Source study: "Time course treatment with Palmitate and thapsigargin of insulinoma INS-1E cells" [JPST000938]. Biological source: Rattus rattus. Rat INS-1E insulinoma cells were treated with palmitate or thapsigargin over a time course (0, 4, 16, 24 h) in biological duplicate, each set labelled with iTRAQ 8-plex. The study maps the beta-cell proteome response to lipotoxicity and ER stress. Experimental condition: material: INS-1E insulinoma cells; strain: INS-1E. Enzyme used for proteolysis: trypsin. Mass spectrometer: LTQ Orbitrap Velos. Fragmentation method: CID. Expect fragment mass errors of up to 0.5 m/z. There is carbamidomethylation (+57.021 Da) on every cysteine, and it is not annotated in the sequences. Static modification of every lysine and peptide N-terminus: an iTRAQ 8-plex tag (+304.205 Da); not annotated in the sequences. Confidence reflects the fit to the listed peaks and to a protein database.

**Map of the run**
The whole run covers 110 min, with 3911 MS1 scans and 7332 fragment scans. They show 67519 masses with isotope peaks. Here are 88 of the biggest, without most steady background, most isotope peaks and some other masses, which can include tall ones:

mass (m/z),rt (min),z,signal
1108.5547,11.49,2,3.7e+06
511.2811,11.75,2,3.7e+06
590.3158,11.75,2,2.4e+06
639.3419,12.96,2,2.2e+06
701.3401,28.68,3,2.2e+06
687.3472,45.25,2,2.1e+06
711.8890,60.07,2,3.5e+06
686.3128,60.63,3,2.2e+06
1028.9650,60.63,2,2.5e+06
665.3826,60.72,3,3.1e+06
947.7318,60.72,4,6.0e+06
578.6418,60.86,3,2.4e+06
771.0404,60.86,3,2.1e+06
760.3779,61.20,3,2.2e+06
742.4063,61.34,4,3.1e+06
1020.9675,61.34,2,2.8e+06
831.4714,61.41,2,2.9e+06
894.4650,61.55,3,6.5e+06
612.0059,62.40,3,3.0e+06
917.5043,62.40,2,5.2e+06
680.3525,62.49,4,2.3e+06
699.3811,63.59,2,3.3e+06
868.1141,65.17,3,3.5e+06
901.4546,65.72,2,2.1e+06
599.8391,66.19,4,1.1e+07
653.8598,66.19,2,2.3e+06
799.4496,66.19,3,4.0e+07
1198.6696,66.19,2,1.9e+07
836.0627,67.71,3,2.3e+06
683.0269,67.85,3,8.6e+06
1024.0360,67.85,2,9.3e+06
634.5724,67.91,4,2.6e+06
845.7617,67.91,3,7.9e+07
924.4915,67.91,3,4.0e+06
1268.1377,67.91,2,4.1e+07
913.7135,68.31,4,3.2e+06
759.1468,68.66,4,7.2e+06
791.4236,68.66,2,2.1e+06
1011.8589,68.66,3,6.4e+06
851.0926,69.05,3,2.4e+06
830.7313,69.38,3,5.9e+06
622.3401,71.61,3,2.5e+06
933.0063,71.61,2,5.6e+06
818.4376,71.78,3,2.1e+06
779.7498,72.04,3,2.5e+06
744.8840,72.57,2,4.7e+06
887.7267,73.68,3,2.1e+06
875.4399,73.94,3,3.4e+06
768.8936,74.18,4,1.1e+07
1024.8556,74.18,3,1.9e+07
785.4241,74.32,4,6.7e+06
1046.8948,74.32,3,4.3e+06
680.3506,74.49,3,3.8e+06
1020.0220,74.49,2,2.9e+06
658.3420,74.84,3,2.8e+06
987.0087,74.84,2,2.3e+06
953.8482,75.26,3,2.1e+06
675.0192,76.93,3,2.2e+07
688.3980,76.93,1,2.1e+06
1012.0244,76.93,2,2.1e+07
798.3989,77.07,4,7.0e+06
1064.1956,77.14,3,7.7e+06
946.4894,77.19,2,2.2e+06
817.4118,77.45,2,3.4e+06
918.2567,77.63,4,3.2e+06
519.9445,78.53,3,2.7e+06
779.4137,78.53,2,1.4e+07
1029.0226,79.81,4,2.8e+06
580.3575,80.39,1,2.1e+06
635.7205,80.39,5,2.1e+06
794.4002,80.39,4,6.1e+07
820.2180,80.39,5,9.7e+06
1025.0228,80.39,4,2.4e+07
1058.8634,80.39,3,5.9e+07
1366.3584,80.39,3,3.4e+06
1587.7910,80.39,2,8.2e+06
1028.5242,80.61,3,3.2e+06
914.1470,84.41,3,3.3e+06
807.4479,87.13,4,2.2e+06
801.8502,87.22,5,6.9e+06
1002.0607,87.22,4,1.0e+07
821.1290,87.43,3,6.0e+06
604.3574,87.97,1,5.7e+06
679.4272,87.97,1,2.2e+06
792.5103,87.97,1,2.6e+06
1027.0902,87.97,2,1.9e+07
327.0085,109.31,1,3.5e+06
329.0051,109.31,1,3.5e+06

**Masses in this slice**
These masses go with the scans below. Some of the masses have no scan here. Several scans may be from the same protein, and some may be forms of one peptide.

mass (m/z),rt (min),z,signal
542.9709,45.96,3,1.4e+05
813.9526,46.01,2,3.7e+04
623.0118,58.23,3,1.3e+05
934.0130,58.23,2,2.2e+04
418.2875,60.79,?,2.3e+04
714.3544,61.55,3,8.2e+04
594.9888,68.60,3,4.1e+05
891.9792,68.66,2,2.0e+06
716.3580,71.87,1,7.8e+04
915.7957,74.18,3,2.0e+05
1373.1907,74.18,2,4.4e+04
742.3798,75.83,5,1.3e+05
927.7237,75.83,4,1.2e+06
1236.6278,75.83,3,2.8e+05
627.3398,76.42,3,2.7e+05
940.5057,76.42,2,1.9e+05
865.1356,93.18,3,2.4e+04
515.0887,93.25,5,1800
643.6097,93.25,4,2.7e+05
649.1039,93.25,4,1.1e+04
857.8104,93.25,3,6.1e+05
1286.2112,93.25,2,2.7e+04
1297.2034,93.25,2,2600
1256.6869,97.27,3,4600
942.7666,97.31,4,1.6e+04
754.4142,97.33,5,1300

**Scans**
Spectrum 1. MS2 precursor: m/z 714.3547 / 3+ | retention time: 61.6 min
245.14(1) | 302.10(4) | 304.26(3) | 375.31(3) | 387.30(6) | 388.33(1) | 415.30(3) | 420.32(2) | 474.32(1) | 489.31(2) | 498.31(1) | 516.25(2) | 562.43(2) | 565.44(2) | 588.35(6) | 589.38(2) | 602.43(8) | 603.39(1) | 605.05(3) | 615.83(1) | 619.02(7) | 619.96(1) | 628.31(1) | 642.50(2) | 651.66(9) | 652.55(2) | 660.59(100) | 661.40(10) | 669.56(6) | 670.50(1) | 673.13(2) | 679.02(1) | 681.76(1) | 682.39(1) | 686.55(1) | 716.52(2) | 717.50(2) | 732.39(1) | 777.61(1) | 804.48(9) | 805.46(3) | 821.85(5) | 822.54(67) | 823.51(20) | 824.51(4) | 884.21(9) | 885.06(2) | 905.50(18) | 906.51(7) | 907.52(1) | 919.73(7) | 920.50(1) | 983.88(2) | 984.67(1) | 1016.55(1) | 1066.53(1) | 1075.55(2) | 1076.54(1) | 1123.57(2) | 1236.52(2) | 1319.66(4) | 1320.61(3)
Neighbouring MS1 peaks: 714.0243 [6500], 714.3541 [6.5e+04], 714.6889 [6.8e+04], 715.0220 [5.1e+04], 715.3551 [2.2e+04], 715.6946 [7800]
Matches: not identified

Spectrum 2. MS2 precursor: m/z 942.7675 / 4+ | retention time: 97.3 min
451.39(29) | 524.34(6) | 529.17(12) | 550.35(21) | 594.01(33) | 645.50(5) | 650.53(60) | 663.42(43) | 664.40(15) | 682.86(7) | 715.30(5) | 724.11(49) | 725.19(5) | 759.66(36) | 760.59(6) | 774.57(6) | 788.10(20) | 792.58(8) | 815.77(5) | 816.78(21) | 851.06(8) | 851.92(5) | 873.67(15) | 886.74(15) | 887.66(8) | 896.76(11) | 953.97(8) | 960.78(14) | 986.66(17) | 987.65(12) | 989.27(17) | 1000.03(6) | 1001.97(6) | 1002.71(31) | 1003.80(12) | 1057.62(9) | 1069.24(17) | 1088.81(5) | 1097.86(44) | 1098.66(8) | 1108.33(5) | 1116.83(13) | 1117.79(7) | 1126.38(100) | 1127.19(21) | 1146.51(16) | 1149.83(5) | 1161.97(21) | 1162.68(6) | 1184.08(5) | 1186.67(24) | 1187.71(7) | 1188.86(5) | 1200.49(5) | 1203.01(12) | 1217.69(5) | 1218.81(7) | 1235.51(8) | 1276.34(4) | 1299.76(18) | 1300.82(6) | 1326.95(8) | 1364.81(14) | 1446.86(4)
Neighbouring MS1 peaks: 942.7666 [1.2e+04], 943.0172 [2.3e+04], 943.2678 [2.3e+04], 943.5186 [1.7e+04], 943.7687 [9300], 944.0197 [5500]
Matches:
- DGSVPLLAEIFAGGCAGGSQVIFTNPLEIVK - confident
Source protein: Electrogenic aspartate/glutamate antiporter SLC25A13, mitochondrial (Slc25a13, F1LZW6, Rattus norvegicus)
Explained peaks: 451.39 (y1+); 550.35 (y2+); 792.58 (y4+); 1002.71 (y6+); 1116.83 (y7+); 1217.69 (y8+); 1364.81 (y9+); 682.86 (y9++); 953.97 (y15++); 1069.24 (y17++); 1097.86 (y18++); 1126.38 (y19++); 1161.97 (y20++); 873.67 (b6+); 986.66 (b7+); 1057.62 (b8+); 1186.67 (b9+); 594.01 (b9++); 1299.76 (b10+); 650.53 (b10++); 1446.86 (b11+); 724.11 (b11++); 759.66 (b12++); 788.10 (b13++); 960.78 (b17++); 1146.51 (b21++); 1203.01 (b22++); 1276.34 (b23++); 1326.95 (b24++); 774.57 (y4-H2O+); 1088.81 (y18-H2O++); 663.42 (b4+ or y3+); 896.76 (b15++ or y13++); 989.27 (y16++ or b18++); 987.65 (b7+ isotope); 1003.80 (y6+ isotope); 1117.79 (y7+ isotope); 1187.71 (b9+ isotope); 1300.82 (b10+ isotope)

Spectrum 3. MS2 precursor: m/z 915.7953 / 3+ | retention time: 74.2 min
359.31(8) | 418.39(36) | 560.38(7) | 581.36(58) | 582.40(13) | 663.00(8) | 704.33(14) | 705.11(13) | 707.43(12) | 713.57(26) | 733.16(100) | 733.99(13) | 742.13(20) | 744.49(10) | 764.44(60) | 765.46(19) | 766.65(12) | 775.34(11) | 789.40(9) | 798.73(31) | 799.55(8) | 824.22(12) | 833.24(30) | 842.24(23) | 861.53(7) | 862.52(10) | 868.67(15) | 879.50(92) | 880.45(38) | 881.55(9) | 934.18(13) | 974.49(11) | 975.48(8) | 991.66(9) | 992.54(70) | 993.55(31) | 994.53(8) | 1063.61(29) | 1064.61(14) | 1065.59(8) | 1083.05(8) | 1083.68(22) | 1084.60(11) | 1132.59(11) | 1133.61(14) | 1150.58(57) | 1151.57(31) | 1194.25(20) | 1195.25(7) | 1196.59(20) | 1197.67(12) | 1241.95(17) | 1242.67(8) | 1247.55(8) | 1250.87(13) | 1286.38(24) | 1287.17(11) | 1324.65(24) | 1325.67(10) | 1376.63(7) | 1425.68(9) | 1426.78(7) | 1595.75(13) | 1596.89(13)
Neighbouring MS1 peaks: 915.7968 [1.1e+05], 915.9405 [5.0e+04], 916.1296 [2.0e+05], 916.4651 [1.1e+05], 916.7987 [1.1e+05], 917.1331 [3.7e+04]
Matches:
- IYPEEM(ox)IQTGISAIDGM(ox)NSIAR - confident
Source protein: V-type proton ATPase subunit B, brain isoform (Atp6v1b2, P62815, Rattus norvegicus)
Explained peaks: 359.31 (y3+); 560.38 (y5+); 707.43 (y6+); 764.44 (y7+); 879.50 (y8+); 992.54 (y9+); 1063.61 (y10+); 775.34 (y15++); 1083.05 (y20++); 418.39 (b1+); 581.36 (b2+); 1083.68 (b6+); 1196.59 (b7+); 1324.65 (b8+); 663.00 (b8++); 1425.68 (b9+); 713.57 (b9++); 742.13 (b10++); 1595.75 (b11+); 798.73 (b11++); 842.24 (b12++); 934.18 (b14++); 991.66 (b15++); 1194.25 (b19++); 1250.87 (b20++); 1286.38 (b21++); 861.53 (y8-H2O+); 862.52 (y8-NH3+); 974.49 (y9-H2O+); 1132.59 (y11-H2O+); 1133.61 (y11-NH3+); 833.24 (b12-H2O++); 868.67 (b13-H2O++); 789.40 (b4-H2O+ or b11-H2O++); 1150.58 (y11+ or b18++); 582.40 (b2+ isotope); 765.46 (y7+ isotope); 880.45 (y8+ isotope); 993.55 (y9+ isotope); 1064.61 (y10+ isotope); 1084.60 (b6+ isotope); 1197.67 (b7+ isotope); 1325.67 (b8+ isotope); 1426.78 (b9+ isotope); 1596.89 (b11+ isotope)

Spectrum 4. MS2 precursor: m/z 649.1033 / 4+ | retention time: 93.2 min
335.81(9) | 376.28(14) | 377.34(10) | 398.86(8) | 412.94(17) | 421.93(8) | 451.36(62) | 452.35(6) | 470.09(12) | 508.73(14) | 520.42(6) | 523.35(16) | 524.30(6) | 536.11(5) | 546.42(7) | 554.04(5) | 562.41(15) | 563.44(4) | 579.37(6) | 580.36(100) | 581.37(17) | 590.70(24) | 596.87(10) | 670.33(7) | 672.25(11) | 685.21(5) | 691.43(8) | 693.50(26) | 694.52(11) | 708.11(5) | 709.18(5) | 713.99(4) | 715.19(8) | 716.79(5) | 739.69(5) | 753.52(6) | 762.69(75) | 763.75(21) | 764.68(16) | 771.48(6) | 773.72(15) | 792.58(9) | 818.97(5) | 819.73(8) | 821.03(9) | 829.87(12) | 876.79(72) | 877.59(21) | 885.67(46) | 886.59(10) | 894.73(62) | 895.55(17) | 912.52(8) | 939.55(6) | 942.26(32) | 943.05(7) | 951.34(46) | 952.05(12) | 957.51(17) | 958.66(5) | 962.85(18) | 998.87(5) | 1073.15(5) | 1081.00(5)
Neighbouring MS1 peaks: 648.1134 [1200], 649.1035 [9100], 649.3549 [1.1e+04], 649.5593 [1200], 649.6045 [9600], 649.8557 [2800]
Matches:
- AFM(ox)TADLPNELIELLEK and a sodium ion in place of a proton (+21.982 Da), position not fixed by the fragments - probable
Source protein: Clathrin heavy chain 1 (Cltc, P11442, Rattus norvegicus)
Explained peaks: 451.36 (y1+); 580.36 (y2+); 693.50 (y3+); 713.99 (y9++); 876.79 (y12++); 962.85 (y14++); 376.28 (b1+); 523.35 (b2+); 670.33 (b3+); 335.81 (b3++); 771.48 (b4+); 421.93 (b5++); 894.73 (b13++); 951.34 (b14++); 562.41 (y2-H2O+); 885.67 (b13-H2O++); 942.26 (b14-H2O++); 762.69 (y10++ or b11++); 957.51 (b6+ or y5+); 452.35 (y1+ isotope); 524.30 (b2+ isotope); 581.37 (y2+ isotope); 694.52 (y3+ isotope)

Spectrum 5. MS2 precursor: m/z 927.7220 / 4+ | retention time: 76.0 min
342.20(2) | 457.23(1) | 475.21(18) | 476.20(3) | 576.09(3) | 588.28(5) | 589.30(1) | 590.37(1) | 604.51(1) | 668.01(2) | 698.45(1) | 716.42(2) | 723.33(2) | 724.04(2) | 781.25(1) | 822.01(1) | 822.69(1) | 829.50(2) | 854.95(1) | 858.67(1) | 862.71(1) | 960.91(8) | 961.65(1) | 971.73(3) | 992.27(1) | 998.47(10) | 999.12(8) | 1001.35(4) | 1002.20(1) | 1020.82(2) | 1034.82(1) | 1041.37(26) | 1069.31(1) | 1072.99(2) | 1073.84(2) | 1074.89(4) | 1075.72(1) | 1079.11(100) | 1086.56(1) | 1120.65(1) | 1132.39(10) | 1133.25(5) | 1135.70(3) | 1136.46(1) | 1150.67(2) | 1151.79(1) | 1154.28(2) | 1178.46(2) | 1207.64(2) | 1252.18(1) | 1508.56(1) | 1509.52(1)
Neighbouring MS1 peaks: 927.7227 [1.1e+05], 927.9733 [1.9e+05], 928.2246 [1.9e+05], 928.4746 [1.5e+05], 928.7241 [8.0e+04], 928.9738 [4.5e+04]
Matches:
- YRELNGLPIM(ox)ESNYFDPSKIQLPEDD - probable
Source protein: NADH dehydrogenase [ubiquinone] 1 beta subcomplex subunit 11, mitochondrial (Ndufb11, A6JZT7, Rattus norvegicus)
Explained peaks: 475.21 (y4+); 588.28 (y5+); 716.42 (y6+); 1150.67 (b7+); 576.09 (b7++); 1001.35 (b14++); 1132.39 (b16++); 960.91 (b19+++); 998.47 (b20+++); 1041.37 (b21+++); 476.20 (y4+ isotope); 589.30 (y5+ isotope); 1151.79 (b7+ isotope)

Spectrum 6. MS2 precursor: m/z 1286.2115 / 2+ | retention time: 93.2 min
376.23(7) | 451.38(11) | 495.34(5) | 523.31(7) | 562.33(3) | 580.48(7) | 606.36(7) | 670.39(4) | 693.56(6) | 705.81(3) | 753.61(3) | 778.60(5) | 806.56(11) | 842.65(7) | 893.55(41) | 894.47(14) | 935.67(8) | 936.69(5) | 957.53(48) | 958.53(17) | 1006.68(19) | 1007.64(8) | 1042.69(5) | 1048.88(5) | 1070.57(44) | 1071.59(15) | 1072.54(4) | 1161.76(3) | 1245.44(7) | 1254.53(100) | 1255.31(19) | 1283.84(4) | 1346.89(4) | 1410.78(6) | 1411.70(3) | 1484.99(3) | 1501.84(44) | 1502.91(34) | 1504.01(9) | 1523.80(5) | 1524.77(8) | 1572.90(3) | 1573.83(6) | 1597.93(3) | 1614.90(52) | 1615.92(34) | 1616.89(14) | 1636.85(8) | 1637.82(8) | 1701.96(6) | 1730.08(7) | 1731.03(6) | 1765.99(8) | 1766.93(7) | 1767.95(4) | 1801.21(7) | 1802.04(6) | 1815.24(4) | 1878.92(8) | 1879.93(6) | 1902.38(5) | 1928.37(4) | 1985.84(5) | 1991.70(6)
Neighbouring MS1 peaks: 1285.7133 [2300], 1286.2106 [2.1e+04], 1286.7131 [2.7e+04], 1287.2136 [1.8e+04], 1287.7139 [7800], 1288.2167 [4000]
Against scan 4, this peptide measures about 21.98 Da lighter. Recurring here: scan 4's b1+, b2+, b3+, y1+, y2+ and y3+.
Matches:
- AFM(ox)TADLPNELIELLEK - confident
Source protein: Clathrin heavy chain 1 (Cltc, P11442, Rattus norvegicus)
Explained peaks: 451.38 (y1+); 580.48 (y2+); 693.56 (y3+); 806.56 (y4+); 935.67 (y5+); 1048.88 (y6+); 1161.76 (y7+); 1501.84 (y10+); 1614.90 (y11+); 1730.08 (y12+); 1801.21 (y13+); 376.23 (b1+); 523.31 (b2+); 670.39 (b3+); 842.65 (b5+); 957.53 (b6+); 1070.57 (b7+); 1410.78 (b10+); 1523.80 (b11+); 1636.85 (b12+); 1765.99 (b13+); 1878.92 (b14+); 562.33 (y2-H2O+); 1484.99 (y10-NH3+); 1597.93 (y11-NH3+); 753.61 (b4-H2O+); 495.34 (a2+); 1042.69 (a7+); 936.69 (y5+ isotope); 958.53 (b6+ isotope); 1071.59 (b7+ isotope); 1411.70 (b10+ isotope); 1502.91 (y10+ isotope); 1615.92 (y11+ isotope); 1637.82 (b12+ isotope); 1731.03 (y12+ isotope); 1766.93 (b13+ isotope); 1802.04 (y13+ isotope); 1879.93 (b14+ isotope)

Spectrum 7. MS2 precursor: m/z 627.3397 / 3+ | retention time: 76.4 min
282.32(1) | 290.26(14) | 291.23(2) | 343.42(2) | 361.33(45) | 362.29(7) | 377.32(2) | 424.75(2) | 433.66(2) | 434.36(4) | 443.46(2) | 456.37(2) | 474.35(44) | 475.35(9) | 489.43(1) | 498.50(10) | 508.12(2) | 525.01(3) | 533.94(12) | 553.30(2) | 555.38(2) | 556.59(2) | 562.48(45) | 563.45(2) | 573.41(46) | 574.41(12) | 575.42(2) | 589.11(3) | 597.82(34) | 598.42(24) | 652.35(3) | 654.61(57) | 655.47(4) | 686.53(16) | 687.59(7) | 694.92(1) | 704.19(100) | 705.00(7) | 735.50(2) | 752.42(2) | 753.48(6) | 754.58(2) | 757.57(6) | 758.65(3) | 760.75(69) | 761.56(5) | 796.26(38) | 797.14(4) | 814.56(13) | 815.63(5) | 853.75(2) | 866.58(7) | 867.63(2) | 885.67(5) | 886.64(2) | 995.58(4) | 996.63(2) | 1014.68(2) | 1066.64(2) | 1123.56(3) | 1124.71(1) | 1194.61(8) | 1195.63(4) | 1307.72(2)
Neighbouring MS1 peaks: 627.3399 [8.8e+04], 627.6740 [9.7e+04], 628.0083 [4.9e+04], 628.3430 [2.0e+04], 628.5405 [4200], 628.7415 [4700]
Matches:
- EW(diox)TLEAGALVLADR - probable
Source protein: DNA replication licensing factor MCM2 (Mcm2, D3ZP96, Rattus norvegicus)
Explained peaks: 290.26 (y2+); 361.33 (y3+); 474.35 (y4+); 573.41 (y5+); 686.53 (y6+); 757.57 (y7+); 814.56 (y8+); 885.67 (y9+); 1014.68 (y10+); 508.12 (y10++); 434.36 (b1+); 652.35 (b2+); 753.48 (b3+); 866.58 (b4+); 995.58 (b5+); 498.50 (b5++); 1066.64 (b6+); 533.94 (b6++); 1123.56 (b7+); 562.48 (b7++); 1194.61 (b8+); 597.82 (b8++); 654.61 (b9++); 704.19 (b10++); 760.75 (b11++); 796.26 (b12++); 853.75 (b13++); 362.29 (y3+ isotope); 475.35 (y4+ isotope); 574.41 (y5+ isotope); 687.59 (y6+ isotope); 754.58 (b3+ isotope); 758.65 (y7+ isotope); 815.63 (y8+ isotope); 886.64 (y9+ isotope); 1124.71 (b7+ isotope); 1195.63 (b8+ isotope)

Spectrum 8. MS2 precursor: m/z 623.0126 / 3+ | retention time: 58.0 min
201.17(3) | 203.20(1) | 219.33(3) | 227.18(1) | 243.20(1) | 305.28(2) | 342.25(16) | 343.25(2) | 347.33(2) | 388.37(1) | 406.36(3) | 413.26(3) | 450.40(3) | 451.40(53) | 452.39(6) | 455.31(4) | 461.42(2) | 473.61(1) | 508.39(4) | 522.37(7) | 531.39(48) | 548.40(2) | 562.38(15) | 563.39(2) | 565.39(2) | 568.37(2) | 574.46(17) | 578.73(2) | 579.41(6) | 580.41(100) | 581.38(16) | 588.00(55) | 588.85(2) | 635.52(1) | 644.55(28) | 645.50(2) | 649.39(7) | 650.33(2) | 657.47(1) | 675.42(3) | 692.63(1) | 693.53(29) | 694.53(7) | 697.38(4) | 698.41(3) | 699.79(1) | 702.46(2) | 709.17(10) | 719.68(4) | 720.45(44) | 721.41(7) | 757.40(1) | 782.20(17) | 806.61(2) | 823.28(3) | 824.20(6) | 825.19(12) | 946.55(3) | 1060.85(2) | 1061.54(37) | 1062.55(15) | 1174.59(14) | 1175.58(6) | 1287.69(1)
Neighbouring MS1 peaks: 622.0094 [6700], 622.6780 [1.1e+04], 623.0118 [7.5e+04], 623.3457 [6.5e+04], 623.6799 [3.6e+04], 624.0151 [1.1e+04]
Matches:
- TGGEAPEDLLEK - confident
Source protein: Thimet oligopeptidase (Thop1, P24155, Rattus norvegicus)
Explained peaks: 451.40 (y1+); 580.41 (y2+); 693.53 (y3+); 806.61 (y4+); 574.46 (y7++); 406.36 (b1+); 649.39 (b4+); 720.45 (b5+); 946.55 (b7+); 1061.54 (b8+); 531.39 (b8++); 1174.59 (b9+); 588.00 (b9++); 1287.69 (b10+); 644.55 (b10++); 709.17 (b11++); 562.38 (y2-H2O+); 675.42 (y3-H2O+); 565.39 (y7-H2O++); 522.37 (b8-H2O++); 452.39 (y1+ isotope); 581.38 (y2+ isotope); 650.33 (b4+ isotope); 694.53 (y3+ isotope); 721.41 (b5+ isotope); 1062.55 (b8+ isotope); 1175.58 (b9+ isotope)

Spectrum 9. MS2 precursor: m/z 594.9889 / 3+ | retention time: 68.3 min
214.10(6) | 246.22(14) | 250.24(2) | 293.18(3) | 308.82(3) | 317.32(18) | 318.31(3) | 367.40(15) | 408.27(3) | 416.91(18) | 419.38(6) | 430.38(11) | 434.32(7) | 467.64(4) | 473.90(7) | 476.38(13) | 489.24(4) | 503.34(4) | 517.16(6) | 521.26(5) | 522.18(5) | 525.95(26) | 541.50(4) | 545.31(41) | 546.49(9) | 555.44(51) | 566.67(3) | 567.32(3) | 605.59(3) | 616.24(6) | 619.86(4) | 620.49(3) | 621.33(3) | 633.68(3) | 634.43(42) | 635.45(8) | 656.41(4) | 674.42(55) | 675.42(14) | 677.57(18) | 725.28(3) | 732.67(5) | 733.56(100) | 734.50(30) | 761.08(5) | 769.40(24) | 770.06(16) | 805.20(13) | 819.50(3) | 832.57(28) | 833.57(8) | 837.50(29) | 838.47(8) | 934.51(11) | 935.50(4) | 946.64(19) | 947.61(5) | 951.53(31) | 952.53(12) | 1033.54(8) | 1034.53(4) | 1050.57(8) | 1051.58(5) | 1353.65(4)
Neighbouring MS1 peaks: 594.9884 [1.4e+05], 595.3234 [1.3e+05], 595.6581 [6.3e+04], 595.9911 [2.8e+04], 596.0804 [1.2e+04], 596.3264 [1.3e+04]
Matches:
- ESLVVNYEDLAAR - confident
Source protein: DNA replication licensing factor MCM2 (Mcm2, D3ZP96, Rattus norvegicus)
Explained peaks: 246.22 (y2+); 317.32 (y3+); 430.38 (y4+); 545.31 (y5+); 674.42 (y6+); 837.50 (y7+); 419.38 (y7++); 951.53 (y8+); 476.38 (y8++); 1050.57 (y9+); 525.95 (y9++); 434.32 (b1+); 521.26 (b2+); 634.43 (b3+); 733.56 (b4+); 367.40 (b4++); 832.57 (b5+); 416.91 (b5++); 946.64 (b6+); 473.90 (b6++); 555.44 (b7++); 619.86 (b8++); 1353.65 (b9+); 677.57 (b9++); 769.40 (b11++); 805.20 (b12++); 656.41 (y6-H2O+); 819.50 (y7-H2O+); 934.51 (y8-NH3+); 1033.54 (y9-NH3+); 503.34 (b2-H2O+); 546.49 (y5+ isotope); 635.45 (b3+ isotope); 734.50 (b4+ isotope); 833.57 (b5+ isotope); 838.47 (y7+ isotope); 935.50 (y8-NH3+ isotope); 947.61 (b6+ isotope); 952.53 (y8+ isotope); 1034.53 (y9-NH3+ isotope); 1051.58 (y9+ isotope)

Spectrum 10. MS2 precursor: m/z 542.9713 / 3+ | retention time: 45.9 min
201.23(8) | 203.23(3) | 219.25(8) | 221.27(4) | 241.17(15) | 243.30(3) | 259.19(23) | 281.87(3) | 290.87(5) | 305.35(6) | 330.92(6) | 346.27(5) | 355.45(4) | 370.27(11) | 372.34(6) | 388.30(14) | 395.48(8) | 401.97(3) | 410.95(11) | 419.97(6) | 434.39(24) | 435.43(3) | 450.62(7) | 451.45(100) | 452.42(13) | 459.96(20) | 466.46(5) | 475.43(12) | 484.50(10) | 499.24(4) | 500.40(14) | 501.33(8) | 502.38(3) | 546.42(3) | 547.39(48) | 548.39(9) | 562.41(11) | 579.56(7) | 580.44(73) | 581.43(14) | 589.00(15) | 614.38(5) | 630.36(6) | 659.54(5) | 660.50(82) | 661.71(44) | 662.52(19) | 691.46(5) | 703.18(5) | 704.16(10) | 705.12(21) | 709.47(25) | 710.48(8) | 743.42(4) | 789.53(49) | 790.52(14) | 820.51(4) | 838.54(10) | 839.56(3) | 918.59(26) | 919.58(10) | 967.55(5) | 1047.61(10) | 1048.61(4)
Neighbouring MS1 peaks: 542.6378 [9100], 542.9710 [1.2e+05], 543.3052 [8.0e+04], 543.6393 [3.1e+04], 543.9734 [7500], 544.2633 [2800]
Matches:
- EIIEEEEK - confident
Source protein: cGMP-inhibited 3',5'-cyclic phosphodiesterase 3B (Pde3b, Q63085, Rattus norvegicus)
Explained peaks: 451.45 (y1+); 580.44 (y2+); 290.87 (y2++); 709.47 (y3+); 355.45 (y3++); 838.54 (y4+); 419.97 (y4++); 967.55 (y5+); 484.50 (y5++); 547.39 (b2+); 660.50 (b3+); 789.53 (b4+); 395.48 (b4++); 918.59 (b5+); 459.96 (b5++); 1047.61 (b6+); 589.00 (b7++); 562.41 (y2-H2O+); 691.46 (y3-H2O+); 820.51 (y4-H2O+); 410.95 (y4-H2O++); 475.43 (y5-H2O++); 434.39 (b1+ or y1-NH3+); 452.42 (y1+ isotope); 548.39 (b2+ isotope); 581.43 (y2+ isotope); 710.48 (y3+ isotope); 790.52 (b4+ isotope); 839.56 (y4+ isotope); 919.58 (b5+ isotope); 1048.61 (b6+ isotope)

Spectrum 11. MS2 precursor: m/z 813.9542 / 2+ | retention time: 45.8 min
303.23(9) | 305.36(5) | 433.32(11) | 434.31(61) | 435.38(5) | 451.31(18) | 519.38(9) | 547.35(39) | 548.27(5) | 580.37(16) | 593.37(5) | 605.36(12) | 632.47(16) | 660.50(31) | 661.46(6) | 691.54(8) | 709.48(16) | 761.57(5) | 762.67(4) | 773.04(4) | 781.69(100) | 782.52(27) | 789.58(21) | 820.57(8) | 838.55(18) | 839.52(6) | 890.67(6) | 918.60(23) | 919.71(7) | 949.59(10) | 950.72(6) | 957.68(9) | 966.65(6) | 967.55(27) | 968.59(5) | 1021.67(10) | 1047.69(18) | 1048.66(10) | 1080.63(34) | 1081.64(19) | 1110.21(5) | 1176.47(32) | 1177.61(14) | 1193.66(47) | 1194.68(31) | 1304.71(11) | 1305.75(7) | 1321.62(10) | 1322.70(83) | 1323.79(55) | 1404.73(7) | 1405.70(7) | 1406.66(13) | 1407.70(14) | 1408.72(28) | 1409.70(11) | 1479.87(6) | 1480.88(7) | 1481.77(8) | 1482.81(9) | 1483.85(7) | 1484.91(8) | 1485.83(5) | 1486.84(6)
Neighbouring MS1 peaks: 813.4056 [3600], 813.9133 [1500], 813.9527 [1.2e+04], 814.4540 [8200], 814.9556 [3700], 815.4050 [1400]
Same neutral mass as scan 10, at another charge and at about the same time. Recurring here: scan 10's b4+, b5+, b6+, y1+, y2+, y3+, y4+ and y5+.
Matches:
- EIIEEEEK - confident
Source protein: cGMP-inhibited 3',5'-cyclic phosphodiesterase 3B (Pde3b, Q63085, Rattus norvegicus)
Explained peaks: 451.31 (y1+); 580.37 (y2+); 709.48 (y3+); 838.55 (y4+); 967.55 (y5+); 1080.63 (y6+); 1193.66 (y7+); 434.31 (b1+); 547.35 (b2+); 660.50 (b3+); 789.58 (b4+); 918.60 (b5+); 1047.69 (b6+); 433.32 (y1-H2O+); 691.54 (y3-H2O+); 820.57 (y4-H2O+); 949.59 (y5-H2O+); 519.38 (a2+); 632.47 (a3+); 761.57 (a4+); 890.67 (a5+); 435.38 (b1+ isotope); 548.27 (b2+ isotope); 661.46 (b3+ isotope); 839.52 (y4+ isotope); 919.71 (b5+ isotope); 950.72 (y5-H2O+ isotope); 968.59 (y5+ isotope); 1048.66 (b6+ isotope); 1081.64 (y6+ isotope); 1194.68 (y7+ isotope)

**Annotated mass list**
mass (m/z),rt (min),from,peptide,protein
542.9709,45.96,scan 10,EIIEEEEK,Pde3b
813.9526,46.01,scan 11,EIIEEEEK,Pde3b
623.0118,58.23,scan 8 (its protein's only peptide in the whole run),TGGEAPEDLLEK,Thop1 (rests on one peptide)
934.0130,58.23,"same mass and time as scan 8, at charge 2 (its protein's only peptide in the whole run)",TGGEAPEDLLEK,Thop1 (rests on one peptide)
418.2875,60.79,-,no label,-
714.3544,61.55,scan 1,no label,-
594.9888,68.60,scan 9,ESLVVNYEDLAAR,Mcm2
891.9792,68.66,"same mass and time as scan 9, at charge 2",ESLVVNYEDLAAR,Mcm2
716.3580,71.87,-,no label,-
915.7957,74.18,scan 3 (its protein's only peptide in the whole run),IYPEEM(ox)IQTGISAIDGM(ox)NSIAR,Atp6v1b2 (rests on one peptide)
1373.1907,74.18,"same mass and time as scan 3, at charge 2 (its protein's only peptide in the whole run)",IYPEEM(ox)IQTGISAIDGM(ox)NSIAR,Atp6v1b2 (rests on one peptide)
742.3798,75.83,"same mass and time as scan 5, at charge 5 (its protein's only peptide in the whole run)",YRELNGLPIM(ox)ESNYFDPSKIQLPEDD,Ndufb11 (rests on one peptide)
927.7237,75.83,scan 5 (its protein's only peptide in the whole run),YRELNGLPIM(ox)ESNYFDPSKIQLPEDD,Ndufb11 (rests on one peptide)
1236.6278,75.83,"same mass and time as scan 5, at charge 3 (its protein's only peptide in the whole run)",YRELNGLPIM(ox)ESNYFDPSKIQLPEDD,Ndufb11 (rests on one peptide)
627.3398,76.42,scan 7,EW(diox)TLEAGALVLADR,Mcm2
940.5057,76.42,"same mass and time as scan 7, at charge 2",EW(diox)TLEAGALVLADR,Mcm2
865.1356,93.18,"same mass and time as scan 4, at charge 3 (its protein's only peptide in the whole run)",AFM(ox)TADLPNELIELLEK with a sodium ion in place of a proton (+21.982 Da); the site is not settled,Cltc (rests on one peptide)
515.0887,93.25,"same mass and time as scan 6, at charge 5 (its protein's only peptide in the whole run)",AFM(ox)TADLPNELIELLEK,Cltc (rests on one peptide)
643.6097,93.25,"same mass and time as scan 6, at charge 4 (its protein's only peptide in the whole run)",AFM(ox)TADLPNELIELLEK,Cltc (rests on one peptide)
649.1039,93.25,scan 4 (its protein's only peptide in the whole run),"AFM(ox)TADLPNELIELLEK plus a sodium ion in place of a proton (+21.982 Da), site not determined",Cltc (rests on one peptide)
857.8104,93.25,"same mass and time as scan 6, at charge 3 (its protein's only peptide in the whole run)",AFM(ox)TADLPNELIELLEK,Cltc (rests on one peptide)
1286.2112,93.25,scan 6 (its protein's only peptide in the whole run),AFM(ox)TADLPNELIELLEK,Cltc (rests on one peptide)
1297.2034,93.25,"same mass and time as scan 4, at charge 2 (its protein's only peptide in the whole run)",AFM(ox)TADLPNELIELLEK with a sodium ion in place of a proton (+21.982 Da); the site is not settled,Cltc (rests on one peptide)
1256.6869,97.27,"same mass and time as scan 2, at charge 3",DGSVPLLAEIFAGGCAGGSQVIFTNPLEIVK,Slc25a13
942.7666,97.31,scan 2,DGSVPLLAEIFAGGCAGGSQVIFTNPLEIVK,Slc25a13
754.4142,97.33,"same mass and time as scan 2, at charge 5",DGSVPLLAEIFAGGCAGGSQVIFTNPLEIVK,Slc25a13

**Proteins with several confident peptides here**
- Scans 7 and 9: 2 peptides of DNA replication licensing factor MCM2 (Mcm2, D3ZP96, Rattus norvegicus). These scans cover residues 229-241 and 569-582 of its 905 residues.